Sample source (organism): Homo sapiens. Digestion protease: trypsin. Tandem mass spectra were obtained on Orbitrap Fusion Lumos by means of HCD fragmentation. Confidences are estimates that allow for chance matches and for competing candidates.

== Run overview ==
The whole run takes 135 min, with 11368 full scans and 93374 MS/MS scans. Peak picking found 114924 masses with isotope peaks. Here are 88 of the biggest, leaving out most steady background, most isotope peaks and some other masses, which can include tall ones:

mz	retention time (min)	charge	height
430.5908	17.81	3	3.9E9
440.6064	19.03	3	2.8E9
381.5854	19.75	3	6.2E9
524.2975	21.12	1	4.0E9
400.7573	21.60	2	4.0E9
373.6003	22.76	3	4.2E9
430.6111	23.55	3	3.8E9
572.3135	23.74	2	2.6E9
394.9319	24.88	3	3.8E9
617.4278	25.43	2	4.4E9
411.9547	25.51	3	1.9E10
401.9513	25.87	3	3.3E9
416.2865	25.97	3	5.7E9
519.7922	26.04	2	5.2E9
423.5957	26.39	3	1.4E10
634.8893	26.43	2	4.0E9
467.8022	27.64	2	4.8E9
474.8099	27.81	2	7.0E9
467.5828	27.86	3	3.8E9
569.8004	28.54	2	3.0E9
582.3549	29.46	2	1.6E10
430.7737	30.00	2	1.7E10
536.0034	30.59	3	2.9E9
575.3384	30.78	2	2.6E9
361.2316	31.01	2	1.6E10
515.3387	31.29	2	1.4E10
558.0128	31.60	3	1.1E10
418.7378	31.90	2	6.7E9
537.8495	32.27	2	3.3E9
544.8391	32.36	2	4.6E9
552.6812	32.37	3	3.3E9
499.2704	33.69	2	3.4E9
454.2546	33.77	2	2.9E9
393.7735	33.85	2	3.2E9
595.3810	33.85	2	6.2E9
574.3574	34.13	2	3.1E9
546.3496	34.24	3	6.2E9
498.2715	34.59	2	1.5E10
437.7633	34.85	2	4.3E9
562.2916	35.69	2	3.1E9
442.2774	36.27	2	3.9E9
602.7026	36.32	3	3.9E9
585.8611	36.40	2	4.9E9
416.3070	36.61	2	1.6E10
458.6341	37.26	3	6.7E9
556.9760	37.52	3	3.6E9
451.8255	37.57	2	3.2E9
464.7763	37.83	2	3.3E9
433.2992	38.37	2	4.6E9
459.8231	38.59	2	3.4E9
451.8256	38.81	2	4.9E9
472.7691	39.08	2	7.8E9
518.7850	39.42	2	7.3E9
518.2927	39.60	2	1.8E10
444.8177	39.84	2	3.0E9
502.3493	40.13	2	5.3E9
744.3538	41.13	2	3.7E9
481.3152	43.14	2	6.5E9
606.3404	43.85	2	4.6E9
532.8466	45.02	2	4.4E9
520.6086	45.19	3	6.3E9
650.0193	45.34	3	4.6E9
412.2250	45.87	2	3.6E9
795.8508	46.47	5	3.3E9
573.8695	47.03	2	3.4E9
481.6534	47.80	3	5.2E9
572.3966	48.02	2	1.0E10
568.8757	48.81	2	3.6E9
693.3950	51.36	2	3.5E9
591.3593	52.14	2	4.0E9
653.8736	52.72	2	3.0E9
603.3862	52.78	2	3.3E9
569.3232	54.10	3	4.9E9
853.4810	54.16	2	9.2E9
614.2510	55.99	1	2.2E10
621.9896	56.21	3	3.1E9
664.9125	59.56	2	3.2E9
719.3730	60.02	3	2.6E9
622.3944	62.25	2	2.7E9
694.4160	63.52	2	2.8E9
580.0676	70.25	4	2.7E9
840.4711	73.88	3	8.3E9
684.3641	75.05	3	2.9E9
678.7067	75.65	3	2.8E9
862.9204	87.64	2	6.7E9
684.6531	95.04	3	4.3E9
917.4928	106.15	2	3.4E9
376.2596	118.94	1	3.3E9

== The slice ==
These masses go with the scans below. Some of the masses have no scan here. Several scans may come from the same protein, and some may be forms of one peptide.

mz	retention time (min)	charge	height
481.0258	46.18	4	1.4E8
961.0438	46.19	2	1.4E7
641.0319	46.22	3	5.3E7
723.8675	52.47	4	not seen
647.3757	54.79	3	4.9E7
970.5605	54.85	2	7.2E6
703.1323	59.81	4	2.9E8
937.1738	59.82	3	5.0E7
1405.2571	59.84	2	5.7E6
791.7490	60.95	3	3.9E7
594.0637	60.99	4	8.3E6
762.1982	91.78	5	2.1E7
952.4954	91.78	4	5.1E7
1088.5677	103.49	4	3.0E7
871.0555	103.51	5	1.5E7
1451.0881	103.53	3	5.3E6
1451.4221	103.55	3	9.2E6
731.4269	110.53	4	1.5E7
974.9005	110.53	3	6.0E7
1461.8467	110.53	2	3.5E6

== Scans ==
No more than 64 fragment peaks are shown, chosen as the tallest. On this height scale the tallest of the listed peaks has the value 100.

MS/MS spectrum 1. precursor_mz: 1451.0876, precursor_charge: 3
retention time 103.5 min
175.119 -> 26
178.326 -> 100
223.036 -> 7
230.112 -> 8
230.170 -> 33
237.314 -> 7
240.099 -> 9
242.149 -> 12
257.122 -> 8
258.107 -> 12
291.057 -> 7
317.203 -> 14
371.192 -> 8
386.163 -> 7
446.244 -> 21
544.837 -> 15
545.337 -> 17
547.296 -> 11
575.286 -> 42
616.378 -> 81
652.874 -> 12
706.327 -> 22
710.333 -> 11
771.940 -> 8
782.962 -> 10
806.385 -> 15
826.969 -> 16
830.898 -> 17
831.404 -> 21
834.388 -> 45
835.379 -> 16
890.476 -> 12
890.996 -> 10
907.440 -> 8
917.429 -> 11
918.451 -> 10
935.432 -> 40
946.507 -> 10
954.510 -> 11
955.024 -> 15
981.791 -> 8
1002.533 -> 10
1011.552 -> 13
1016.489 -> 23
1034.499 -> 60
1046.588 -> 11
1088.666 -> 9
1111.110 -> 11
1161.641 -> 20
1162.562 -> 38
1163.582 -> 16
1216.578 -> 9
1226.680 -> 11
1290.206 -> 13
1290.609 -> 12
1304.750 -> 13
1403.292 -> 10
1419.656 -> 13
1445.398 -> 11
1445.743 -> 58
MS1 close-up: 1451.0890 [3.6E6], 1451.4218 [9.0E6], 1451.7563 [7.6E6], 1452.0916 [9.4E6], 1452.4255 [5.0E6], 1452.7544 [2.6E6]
Assignments: y1 +R 175.119, y5 616.378, y7 +K[TMT6plex]D 1088.666, y7(2+) 544.837, y9 +SE 1304.750, y9(2+) 652.874, y11(2+) +FL 782.962, y14(2+) +QQS 954.510, y16(2+) +AL 1046.588, b1 +[TMT6plex]-S 317.203, b2 +E 446.244, b3 +E 575.286, b4 +M 706.327, b5 +Q 834.388, b6 +T 935.432, b7 +V 1034.499, b8 +Q 1162.562, b9 +Q 1290.609, b10 +E 1419.656, y15-NH3(2+) 1002.533, b6-H2O 917.429, b7-H2O 1016.489, a3 547.296, a6 907.440, parent-NH3(3+) 1445.398, int. QT 230.112, int. QE-H2O 240.099, int. QL 242.149, int. QQ 257.122, int. QE 258.107, int. EQL 371.192, tag ion 230.170, y7(2+) M+1 545.337
Top hit: [TMT6plex]-SEEMQTVQQEQLLQETQALQQSFLSEK[TMT6plex]DSLLQR [confident, 99%]
From: Plectin (PLEC, Q15149)

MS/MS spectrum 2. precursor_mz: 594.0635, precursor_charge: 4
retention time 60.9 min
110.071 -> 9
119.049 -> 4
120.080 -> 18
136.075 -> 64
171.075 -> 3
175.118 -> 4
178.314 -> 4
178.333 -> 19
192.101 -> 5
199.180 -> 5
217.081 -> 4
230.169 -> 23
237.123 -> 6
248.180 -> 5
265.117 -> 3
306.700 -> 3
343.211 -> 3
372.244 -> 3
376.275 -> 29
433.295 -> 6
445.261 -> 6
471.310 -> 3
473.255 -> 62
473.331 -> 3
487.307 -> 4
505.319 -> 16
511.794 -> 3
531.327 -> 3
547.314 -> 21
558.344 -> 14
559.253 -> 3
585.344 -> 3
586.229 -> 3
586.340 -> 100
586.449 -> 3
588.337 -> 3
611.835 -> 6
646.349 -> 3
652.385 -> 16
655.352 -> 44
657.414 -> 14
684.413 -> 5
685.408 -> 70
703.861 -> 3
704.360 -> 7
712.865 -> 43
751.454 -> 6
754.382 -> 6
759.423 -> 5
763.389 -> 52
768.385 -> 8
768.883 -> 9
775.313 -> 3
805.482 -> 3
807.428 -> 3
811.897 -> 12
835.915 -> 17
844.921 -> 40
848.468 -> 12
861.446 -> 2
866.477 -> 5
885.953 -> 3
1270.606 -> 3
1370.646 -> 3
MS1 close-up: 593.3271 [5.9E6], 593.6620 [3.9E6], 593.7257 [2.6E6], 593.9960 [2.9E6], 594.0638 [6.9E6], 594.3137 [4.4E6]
Assignments: y1 +K[TMT6plex] 376.275, y2 +E 505.319, y3 +F 652.385, y4 +V 751.454, y5 +D 866.477, y6(2+) +R 511.794, y7(2+) +A 547.314, y8(2+) +E 611.835, y9(2+) +S 655.352, y10(2+) +D 712.865, y11(2+) +T 763.389, y12(2+) +Y 844.921, b3 +[TMT6plex]-GGE 473.255, b4 +L 586.340, b5 +V 685.408, b6 +Y 848.468, b12(2+) 754.382, b13(2+) +D 811.897, y2-H2O 487.307, y9-H2O(2+) 646.349, y10-H2O(2+) 703.861, y12-H2O(2+) 835.915, a3 445.261, a4 558.344, a5 657.414, int. TD 217.081, int. YT-CO 237.123, int. YT 265.117, imm(F) 120.080, imm(Y) 136.075, tag ion 230.169
Top hit: [TMT6plex]-GGELVYTDSEARDVFEK[TMT6plex] [confident, 99%]
From: Plectin (PLEC, Q15149)

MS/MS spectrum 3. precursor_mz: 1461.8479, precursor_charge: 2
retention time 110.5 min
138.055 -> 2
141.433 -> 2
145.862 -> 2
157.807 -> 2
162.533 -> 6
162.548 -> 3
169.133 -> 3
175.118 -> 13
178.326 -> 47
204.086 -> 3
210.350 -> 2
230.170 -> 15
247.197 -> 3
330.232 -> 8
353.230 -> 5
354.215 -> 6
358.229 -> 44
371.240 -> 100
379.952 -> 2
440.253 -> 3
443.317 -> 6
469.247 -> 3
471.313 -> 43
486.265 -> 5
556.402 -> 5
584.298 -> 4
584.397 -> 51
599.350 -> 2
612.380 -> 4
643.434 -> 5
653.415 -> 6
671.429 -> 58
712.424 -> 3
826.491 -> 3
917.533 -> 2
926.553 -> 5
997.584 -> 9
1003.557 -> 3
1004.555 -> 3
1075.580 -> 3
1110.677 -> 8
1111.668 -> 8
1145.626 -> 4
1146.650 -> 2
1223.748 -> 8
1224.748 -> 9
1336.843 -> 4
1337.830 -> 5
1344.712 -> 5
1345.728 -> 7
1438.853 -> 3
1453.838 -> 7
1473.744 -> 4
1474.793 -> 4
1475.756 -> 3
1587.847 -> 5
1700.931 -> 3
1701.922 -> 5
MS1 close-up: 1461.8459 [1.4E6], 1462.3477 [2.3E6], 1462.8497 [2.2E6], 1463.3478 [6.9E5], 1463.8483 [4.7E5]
Assignments: y1 +R 175.118, y3 +PV 371.240, y4 +D 486.265, y5 +L 599.350, y6 +L 712.424, y9 +SGF 1003.557, y11 +AA 1145.626, y13 +AQ 1344.712, y14 +E 1473.744, b1 +[TMT6plex]-Q 358.229, b2 +L 471.313, b3 +L 584.397, b4 +S 671.429, b7 +PGT 926.553, b8 +A 997.584, b9 +L 1110.677, b10 +I 1223.748, b11 +L 1336.843, y3-H2O 353.230, y3-NH3 354.215, y4-NH3 469.247, b4-H2O 653.415, a1 330.232, a2 443.317, a3 556.402, a4 643.434, int. PGTAL 440.253, tag ion 230.170, y9 M+1 1004.555, b10 M+1 1224.748
Top hit: [TMT6plex]-QLLSPGTALILLEAQAASGFLLDPVR [confident, 99%]
From: Plectin (PLEC, Q15149)

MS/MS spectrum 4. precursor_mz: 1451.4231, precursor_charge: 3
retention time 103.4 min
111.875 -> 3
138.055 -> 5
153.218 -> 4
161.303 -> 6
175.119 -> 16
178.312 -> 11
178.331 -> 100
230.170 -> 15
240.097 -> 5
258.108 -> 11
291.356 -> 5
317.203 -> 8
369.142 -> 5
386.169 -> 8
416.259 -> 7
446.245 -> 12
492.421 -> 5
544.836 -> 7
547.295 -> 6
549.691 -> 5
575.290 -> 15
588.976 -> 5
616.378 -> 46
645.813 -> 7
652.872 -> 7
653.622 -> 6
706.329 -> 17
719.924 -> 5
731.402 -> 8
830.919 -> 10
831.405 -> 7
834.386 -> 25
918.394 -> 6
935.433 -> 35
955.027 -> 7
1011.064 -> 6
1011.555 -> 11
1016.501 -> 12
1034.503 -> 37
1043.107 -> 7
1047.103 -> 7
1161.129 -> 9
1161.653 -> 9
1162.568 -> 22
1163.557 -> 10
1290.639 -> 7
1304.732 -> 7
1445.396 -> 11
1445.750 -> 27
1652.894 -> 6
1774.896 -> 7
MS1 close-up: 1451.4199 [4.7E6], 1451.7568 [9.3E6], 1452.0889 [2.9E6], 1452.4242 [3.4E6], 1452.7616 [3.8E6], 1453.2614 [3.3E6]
Assignments: y1 +R 175.119, y3 +LQ 416.259, y5 +SL 616.378, y6 +D 731.402, y7(2+) +K[TMT6plex] 544.836, y9 +SE 1304.732, y9(2+) 652.872, y15(2+) 1011.064, y18(2+) +TQA 1161.129, b1 +[TMT6plex]-S 317.203, b2 +E 446.245, b3 +E 575.290, b4 +M 706.329, b5 +Q 834.386, b6 +T 935.433, b7 +V 1034.503, b8 +Q 1162.568, b7-H2O 1016.501, a3 547.295, int. QE-H2O 240.097, int. QE 258.108, int. QQE 386.169, tag ion 230.170
Top hit: [TMT6plex]-SEEMQTVQQEQLLQETQALQQSFLSEK[TMT6plex]DSLLQR isolated at M+1 [confident, 99%]
From: Plectin (PLEC, Q15149)

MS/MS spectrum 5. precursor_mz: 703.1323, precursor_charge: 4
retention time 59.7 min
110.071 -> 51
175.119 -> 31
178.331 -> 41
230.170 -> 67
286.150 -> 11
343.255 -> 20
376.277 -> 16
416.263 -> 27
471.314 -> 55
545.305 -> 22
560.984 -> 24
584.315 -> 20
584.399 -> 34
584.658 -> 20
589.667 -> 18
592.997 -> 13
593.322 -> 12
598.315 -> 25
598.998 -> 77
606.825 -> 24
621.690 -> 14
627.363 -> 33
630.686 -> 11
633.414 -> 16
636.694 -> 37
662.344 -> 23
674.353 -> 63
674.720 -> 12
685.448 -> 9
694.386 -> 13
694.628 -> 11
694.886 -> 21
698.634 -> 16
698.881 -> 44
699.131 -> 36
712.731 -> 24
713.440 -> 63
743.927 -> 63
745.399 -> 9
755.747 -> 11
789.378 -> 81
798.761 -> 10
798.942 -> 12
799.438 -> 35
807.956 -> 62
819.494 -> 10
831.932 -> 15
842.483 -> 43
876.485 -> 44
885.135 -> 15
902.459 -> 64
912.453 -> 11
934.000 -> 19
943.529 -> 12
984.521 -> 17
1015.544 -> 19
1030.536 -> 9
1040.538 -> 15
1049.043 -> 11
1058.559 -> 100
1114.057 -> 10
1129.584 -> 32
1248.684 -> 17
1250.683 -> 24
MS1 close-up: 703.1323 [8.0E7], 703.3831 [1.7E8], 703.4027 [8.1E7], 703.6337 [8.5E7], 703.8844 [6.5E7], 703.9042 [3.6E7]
Assignments: y1 +R 175.119, y3 +LQ 416.263, y4 +E 545.305, y5 +E 674.353, y6 +D 789.378, y7 +L 902.459, y8 +L 1015.544, y9 +N 1129.584, y10(2+) +K[TMT6plex] 743.927, y11(2+) +Q 807.956, y12(2+) +H 876.485, y12(3+) 584.658, y13(2+) +D 934.000, y14(2+) +T 984.521, y15(2+) +E 1049.043, b1 +[TMT6plex]-L 343.255, b2 +Q 471.314, b3 +L 584.399, b4 +E 713.440, b5 +E 842.483, b6 +T 943.529, b7 +D 1058.559, b8(2+) +H 598.315, b9(2+) +Q 662.344, b10(3+) +K[TMT6plex] 560.984, b11(3+) +N 598.998, b12(3+) +L 636.694, b14(3+) +LD 712.731, b15(3+) +E 755.747, b16(3+) +E 798.761, y2-NH3 286.150, y11-NH3(2+) 799.438, a4 685.448, parent-H2O(4+) 698.634, parent-NH3(4+) 698.881, imm(H) 110.071, tag ion 230.170, parent-NH3(4+) M+1 699.131
Top hit: [TMT6plex]-LQLEETDHQK[TMT6plex]NLLDEELQR [confident, 99%]
From: Plectin (PLEC, Q15149)

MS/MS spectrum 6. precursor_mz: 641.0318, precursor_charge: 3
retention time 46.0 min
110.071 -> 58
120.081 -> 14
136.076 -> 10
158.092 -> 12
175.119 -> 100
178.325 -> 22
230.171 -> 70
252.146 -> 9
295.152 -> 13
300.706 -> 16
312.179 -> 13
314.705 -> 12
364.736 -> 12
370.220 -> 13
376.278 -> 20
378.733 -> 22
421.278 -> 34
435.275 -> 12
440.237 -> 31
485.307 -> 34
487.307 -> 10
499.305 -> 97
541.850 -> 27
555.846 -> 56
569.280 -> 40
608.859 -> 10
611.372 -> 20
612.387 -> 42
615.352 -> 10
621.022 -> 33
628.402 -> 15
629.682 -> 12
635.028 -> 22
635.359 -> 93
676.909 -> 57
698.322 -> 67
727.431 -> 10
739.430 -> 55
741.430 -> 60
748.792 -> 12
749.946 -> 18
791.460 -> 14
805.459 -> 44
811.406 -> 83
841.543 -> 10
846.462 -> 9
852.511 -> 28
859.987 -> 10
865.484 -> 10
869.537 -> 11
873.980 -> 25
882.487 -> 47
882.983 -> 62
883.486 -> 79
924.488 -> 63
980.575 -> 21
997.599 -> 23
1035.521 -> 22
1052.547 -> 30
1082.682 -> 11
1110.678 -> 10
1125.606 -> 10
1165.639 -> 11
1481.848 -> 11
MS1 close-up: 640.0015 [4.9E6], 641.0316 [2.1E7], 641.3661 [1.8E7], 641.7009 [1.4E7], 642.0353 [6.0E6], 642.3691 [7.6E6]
Assignments: y1 +R 175.119, y2 +H 312.179, y3 +Q 440.237, y4 +E 569.280, y5 +E 698.322, y6 +L 811.406, y7 +L 924.488, y8 +Q 1052.547, y9 +L 1165.639, b3 +[TMT6plex]-LRE 628.402, b3(2+) 314.705, b4(2+) +Q 378.733, b5 +L 869.537, b5(2+) 435.275, b6 +Q 997.599, b6(2+) 499.305, b7 +L 1110.678, b7(2+) 555.846, b8(2+) +L 612.387, b9(2+) +E 676.909, b10 +E 1481.848, b10(2+) 741.430, b11(2+) +Q 805.459, b12(2+) +H 873.980, y1-NH3 158.092, y2-NH3 295.152, y8-NH3 1035.521, b3-NH3 611.372, b4-NH3 739.430, b4-NH3(2+) 370.220, b5-NH3 852.511, b6-NH3 980.575, b12-NH3(2+) 865.484, a5 841.543, a7 1082.682, parent-H2O(3+) 635.028, parent-NH3(3+) 635.359, imm(H) 110.071, tag ion 230.171
Top hit: [TMT6plex]-LREQLQLLEEQHR [confident, 99%]
From: Plectin (PLEC, Q15149)

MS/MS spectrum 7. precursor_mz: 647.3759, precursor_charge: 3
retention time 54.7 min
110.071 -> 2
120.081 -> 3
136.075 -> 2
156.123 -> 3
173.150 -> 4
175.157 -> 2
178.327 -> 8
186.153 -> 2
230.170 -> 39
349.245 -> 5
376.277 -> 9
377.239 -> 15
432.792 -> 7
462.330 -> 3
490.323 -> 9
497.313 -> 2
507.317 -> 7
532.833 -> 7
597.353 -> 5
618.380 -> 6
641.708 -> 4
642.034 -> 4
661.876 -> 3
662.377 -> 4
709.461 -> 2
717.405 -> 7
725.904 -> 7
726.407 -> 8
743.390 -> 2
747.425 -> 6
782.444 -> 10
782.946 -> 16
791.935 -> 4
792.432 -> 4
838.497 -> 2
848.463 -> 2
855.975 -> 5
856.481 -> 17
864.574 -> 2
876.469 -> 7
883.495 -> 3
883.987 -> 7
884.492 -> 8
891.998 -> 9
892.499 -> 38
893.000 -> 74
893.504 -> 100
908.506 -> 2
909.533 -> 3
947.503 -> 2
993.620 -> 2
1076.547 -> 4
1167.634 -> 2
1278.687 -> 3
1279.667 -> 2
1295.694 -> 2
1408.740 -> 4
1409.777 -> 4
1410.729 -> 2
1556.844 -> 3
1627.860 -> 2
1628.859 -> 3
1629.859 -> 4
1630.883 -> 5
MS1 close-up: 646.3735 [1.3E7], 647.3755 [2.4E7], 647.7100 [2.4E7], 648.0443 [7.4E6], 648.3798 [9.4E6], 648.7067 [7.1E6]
Assignments: y1 +K[TMT6plex] 376.277, y2 +M 507.317, y3 +K[TMT6plex] 864.574, y3(2+) 432.792, y4 +E 993.620, y4(2+) 497.313, y5(2+) +A 532.833, y6(2+) +E 597.353, y7(2+) +E 661.876, y8(2+) +Q 725.904, y9(2+) +L 782.444, b1 +[TMT6plex]-F 377.239, b2 +L 490.323, b3 +Q 618.380, b4 +E 747.425, b5 +E 876.469, b6 +A 947.503, b7 +E 1076.547, b8(2+) +K[TMT6plex] 717.405, a1 349.245, a2 462.330, imm(F) 120.081, tag ion 230.170, y7(2+) M+1 662.377, y8(2+) M+1 726.407, y9(2+) M+1 782.946
Top hit: [TMT6plex]-FLQEEAEK[TMT6plex]MK[TMT6plex] [confident, 99%]
From: Plectin (PLEC, Q15149)

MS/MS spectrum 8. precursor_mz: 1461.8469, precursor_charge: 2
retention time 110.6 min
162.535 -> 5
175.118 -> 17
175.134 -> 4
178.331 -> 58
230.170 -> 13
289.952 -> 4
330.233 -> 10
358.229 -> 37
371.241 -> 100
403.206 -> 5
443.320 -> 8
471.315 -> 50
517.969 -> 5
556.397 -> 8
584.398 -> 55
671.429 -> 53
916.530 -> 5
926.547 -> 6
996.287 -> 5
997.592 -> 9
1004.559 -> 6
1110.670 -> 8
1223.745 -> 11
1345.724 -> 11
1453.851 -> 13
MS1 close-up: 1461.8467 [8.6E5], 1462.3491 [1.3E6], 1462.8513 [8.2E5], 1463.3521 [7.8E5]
Same precursor as scan 3 and at about the same time. The peaks in common include scan 3's b3, b4, b7, b8, b9, b10, y1 and y3.
Assignments: y1 +R 175.118, y3 +PV 371.241, y8 916.530, b1 +[TMT6plex]-Q 358.229, b2 +L 471.315, b3 +L 584.398, b4 +S 671.429, b7 +PGT 926.547, b8 +A 997.592, b9 +L 1110.670, b10 +I 1223.745, a1 330.233, a2 443.320, a3 556.397, tag ion 230.170
Top hit: [TMT6plex]-QLLSPGTALILLEAQAASGFLLDPVR [fairly confident, 90%]
From: Plectin (PLEC, Q15149)

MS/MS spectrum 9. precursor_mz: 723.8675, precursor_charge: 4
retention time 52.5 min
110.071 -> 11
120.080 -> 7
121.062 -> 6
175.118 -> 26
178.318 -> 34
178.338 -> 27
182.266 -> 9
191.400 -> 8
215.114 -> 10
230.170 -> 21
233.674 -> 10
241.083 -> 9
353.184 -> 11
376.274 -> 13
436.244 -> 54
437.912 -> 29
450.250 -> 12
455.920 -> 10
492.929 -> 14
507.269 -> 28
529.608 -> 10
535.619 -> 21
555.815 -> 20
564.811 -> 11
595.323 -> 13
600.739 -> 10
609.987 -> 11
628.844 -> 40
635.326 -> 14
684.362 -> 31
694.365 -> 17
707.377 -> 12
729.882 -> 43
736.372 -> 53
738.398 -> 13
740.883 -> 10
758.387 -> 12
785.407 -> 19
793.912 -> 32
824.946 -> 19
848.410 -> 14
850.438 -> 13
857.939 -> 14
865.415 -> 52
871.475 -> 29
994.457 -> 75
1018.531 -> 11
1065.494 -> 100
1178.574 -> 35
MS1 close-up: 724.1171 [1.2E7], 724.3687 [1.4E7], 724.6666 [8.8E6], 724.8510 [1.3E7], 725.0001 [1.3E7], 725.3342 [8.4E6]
Assignments: y1 +R 175.118, y3 +FQ 450.250, y4 +G 507.269, y5 +Q 635.326, y6 +T 736.372, y7 +E 865.415, y8 +E 994.457, y9 +A 1065.494, y10 +L 1178.574, b7(2+) 564.811, b8(2+) +Q 628.844, b9(2+) +M 694.365, b10(2+) +A 729.882, b11(2+) +Q 793.912, b11(3+) 529.608, b12(2+) +Q 857.939, b13(3+) +L 609.987, b7-H2O(2+) 555.815, b11-NH3(2+) 785.407, imm(F) 120.080, tag ion 230.170
Top hit: RLQEDK[TMT6plex]EQMAQQLAEETQGFQR [confident, 99%]
From: Plectin (PLEC, Q15149)

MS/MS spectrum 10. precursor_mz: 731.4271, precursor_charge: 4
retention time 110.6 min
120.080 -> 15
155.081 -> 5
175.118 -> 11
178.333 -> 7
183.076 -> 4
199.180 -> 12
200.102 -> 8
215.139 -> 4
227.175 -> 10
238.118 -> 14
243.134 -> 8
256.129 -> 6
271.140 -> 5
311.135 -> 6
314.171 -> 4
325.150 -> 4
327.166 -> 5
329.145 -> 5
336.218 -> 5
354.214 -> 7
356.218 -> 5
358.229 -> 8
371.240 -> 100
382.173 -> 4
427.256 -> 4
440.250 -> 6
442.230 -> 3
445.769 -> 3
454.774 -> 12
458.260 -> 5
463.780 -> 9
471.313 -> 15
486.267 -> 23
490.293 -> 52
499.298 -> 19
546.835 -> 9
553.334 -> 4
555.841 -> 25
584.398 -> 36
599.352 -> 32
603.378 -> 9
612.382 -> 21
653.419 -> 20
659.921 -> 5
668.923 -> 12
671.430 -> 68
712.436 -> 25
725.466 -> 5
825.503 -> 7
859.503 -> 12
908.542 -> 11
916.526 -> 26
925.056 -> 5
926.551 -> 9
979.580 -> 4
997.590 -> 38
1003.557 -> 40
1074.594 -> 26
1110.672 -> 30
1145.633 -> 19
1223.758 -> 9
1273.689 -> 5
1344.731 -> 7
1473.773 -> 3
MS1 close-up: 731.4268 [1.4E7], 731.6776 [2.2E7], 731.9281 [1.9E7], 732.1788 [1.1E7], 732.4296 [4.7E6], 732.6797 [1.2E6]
The same neutral mass as scan 8, in a different charge state and at about the same time. The peaks in common include that scan's b4, b7, b8, b9, b10, y1, y3 and y8.
Assignments: y1 +R 175.118, y3 +PV 371.240, y4 +D 486.267, y5 +L 599.352, y6 +L 712.436, y7 +F 859.503, y8 +G 916.526, y9 +S 1003.557, y10 +A 1074.594, y11 +A 1145.633, y12 +Q 1273.689, y13 +A 1344.731, y14 +E 1473.773, b1 +[TMT6plex]-Q 358.229, b2 +L 471.313, b3 +L 584.398, b4 +S 671.430, b6 +PG 825.503, b7 +T 926.551, b8 +A 997.590, b9 +L 1110.672, b10 +I 1223.758, y3-NH3 354.214, b4-H2O 653.419, b7-H2O 908.542, b8-H2O 979.580, int. PG 155.081, int. LL-CO 199.180, int. AQ 200.102, int. LE-CO 215.139, int. LL 227.175, int. PGT-H2O 238.118, int. LE 243.134, int. PGT 256.129, int. AQA 271.140, int. EAQ-H2O 311.135, int. LEA 314.171, int. PGTA 327.166, int. EAQ 329.145, int. LLE 356.218, int. LLEA 427.256, int. PGTAL 440.250, int. LEAQ 442.230, int. PGTALI 553.334, imm(F) 120.080
Top hit: [TMT6plex]-QLLSPGTALILLEAQAASGFLLDPVR [confident, 99%]
From: Plectin (PLEC, Q15149)

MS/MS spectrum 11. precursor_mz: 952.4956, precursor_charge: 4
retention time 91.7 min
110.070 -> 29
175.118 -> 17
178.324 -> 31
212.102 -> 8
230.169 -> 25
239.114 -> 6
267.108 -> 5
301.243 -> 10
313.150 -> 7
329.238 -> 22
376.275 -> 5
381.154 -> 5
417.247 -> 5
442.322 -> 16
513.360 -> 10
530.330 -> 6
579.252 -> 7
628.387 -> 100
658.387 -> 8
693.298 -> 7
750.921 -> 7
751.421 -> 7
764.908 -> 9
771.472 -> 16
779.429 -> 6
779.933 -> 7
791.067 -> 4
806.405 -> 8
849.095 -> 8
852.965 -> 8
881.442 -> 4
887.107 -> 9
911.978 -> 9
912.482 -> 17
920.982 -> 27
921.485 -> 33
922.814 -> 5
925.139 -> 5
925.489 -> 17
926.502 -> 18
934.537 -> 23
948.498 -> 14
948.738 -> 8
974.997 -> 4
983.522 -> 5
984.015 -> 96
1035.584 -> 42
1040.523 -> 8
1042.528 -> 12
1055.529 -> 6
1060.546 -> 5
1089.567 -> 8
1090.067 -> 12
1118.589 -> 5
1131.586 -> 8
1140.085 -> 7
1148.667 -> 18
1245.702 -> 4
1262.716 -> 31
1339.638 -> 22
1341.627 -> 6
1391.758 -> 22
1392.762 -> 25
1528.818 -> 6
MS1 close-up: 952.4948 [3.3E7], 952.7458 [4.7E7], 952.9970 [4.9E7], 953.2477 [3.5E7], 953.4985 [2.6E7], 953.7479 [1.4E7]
Assignments: y1 +R 175.118, y3 +LE 417.247, y4 +L 530.330, y5 +Q 658.387, y6 +L 771.472, y7 +Y 934.537, y8 +T 1035.584, y9 +L 1148.667, y10 +N 1262.716, y11 +E 1391.758, y12 +H 1528.818, y12(2+) 764.908, y15(2+) +PNT 920.982, y25(3+) 1060.546, b1 +[TMT6plex]-V 329.238, b2 +L 442.322, b3 +A 513.360, b4 +D 628.387, b8 1042.528, b10(2+) +TK[TMT6plex] 750.921, b11(2+) +G 779.429, b12(2+) +F 852.965, b13(2+) +F 926.502, b14(2+) +D 984.015, b16(2+) +PN 1089.567, b17(2+) +T 1140.085, b19(3+) +HE 849.095, b20(3+) +N 887.107, y15-H2O(2+) 911.978, b14-H2O(2+) 974.997, a1 301.243, int. PN 212.102, int. TH 239.114, int. HE 267.108, int. PNT 313.150, int. HEN 381.154, int. PNTHE 579.252, int. PNTHEN 693.298, imm(H) 110.070, tag ion 230.169, b10(2+) M+1 751.421, b11(2+) M+1 779.933, y15-H2O(2+) M+1 912.482, y15(2+) M+1 921.485, b16(2+) M+1 1090.067, y11 M+1 1392.762
Top hit: [TMT6plex]-VLADPSDDTK[TMT6plex]GFFDPNTHENLTYLQLLER [confident, 99%]
From: Plectin (PLEC, Q15149)

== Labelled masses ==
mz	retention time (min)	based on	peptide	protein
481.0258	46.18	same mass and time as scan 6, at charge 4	[TMT6plex]-LREQLQLLEEQHR	PLEC
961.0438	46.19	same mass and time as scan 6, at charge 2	[TMT6plex]-LREQLQLLEEQHR	PLEC
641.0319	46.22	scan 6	[TMT6plex]-LREQLQLLEEQHR	PLEC
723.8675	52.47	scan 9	RLQEDK[TMT6plex]EQMAQQLAEETQGFQR	PLEC
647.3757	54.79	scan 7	[TMT6plex]-FLQEEAEK[TMT6plex]MK[TMT6plex]	PLEC
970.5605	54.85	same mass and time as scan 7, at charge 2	[TMT6plex]-FLQEEAEK[TMT6plex]MK[TMT6plex]	PLEC
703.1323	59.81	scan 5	[TMT6plex]-LQLEETDHQK[TMT6plex]NLLDEELQR	PLEC
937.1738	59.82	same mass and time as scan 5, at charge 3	[TMT6plex]-LQLEETDHQK[TMT6plex]NLLDEELQR	PLEC
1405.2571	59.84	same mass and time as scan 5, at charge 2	[TMT6plex]-LQLEETDHQK[TMT6plex]NLLDEELQR	PLEC
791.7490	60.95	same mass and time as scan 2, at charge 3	[TMT6plex]-GGELVYTDSEARDVFEK[TMT6plex]	PLEC
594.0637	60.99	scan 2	[TMT6plex]-GGELVYTDSEARDVFEK[TMT6plex]	PLEC
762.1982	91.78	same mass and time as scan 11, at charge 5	[TMT6plex]-VLADPSDDTK[TMT6plex]GFFDPNTHENLTYLQLLER	PLEC
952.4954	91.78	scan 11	[TMT6plex]-VLADPSDDTK[TMT6plex]GFFDPNTHENLTYLQLLER	PLEC
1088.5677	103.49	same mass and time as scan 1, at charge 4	[TMT6plex]-SEEMQTVQQEQLLQETQALQQSFLSEK[TMT6plex]DSLLQR	PLEC
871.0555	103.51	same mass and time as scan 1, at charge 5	[TMT6plex]-SEEMQTVQQEQLLQETQALQQSFLSEK[TMT6plex]DSLLQR	PLEC
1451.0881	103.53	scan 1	[TMT6plex]-SEEMQTVQQEQLLQETQALQQSFLSEK[TMT6plex]DSLLQR	PLEC
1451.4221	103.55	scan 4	[TMT6plex]-SEEMQTVQQEQLLQETQALQQSFLSEK[TMT6plex]DSLLQR isolated at M+1	PLEC
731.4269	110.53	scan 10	[TMT6plex]-QLLSPGTALILLEAQAASGFLLDPVR	PLEC
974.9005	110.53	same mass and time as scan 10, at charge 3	[TMT6plex]-QLLSPGTALILLEAQAASGFLLDPVR	PLEC
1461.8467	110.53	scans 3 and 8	[TMT6plex]-QLLSPGTALILLEAQAASGFLLDPVR	PLEC

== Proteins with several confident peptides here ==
- Scans 1, 2, 3, 4, 5, 6, 7, 8, 9, 10 and 11: 8 peptides of Plectin (PLEC, Q15149). These scans cover residues 2330-2348, 2402-2411, 2482-2503, 2610-2642, 2731-2743, 2856-2881, 2979-3007 and 3028-3044 of its 4684 residues.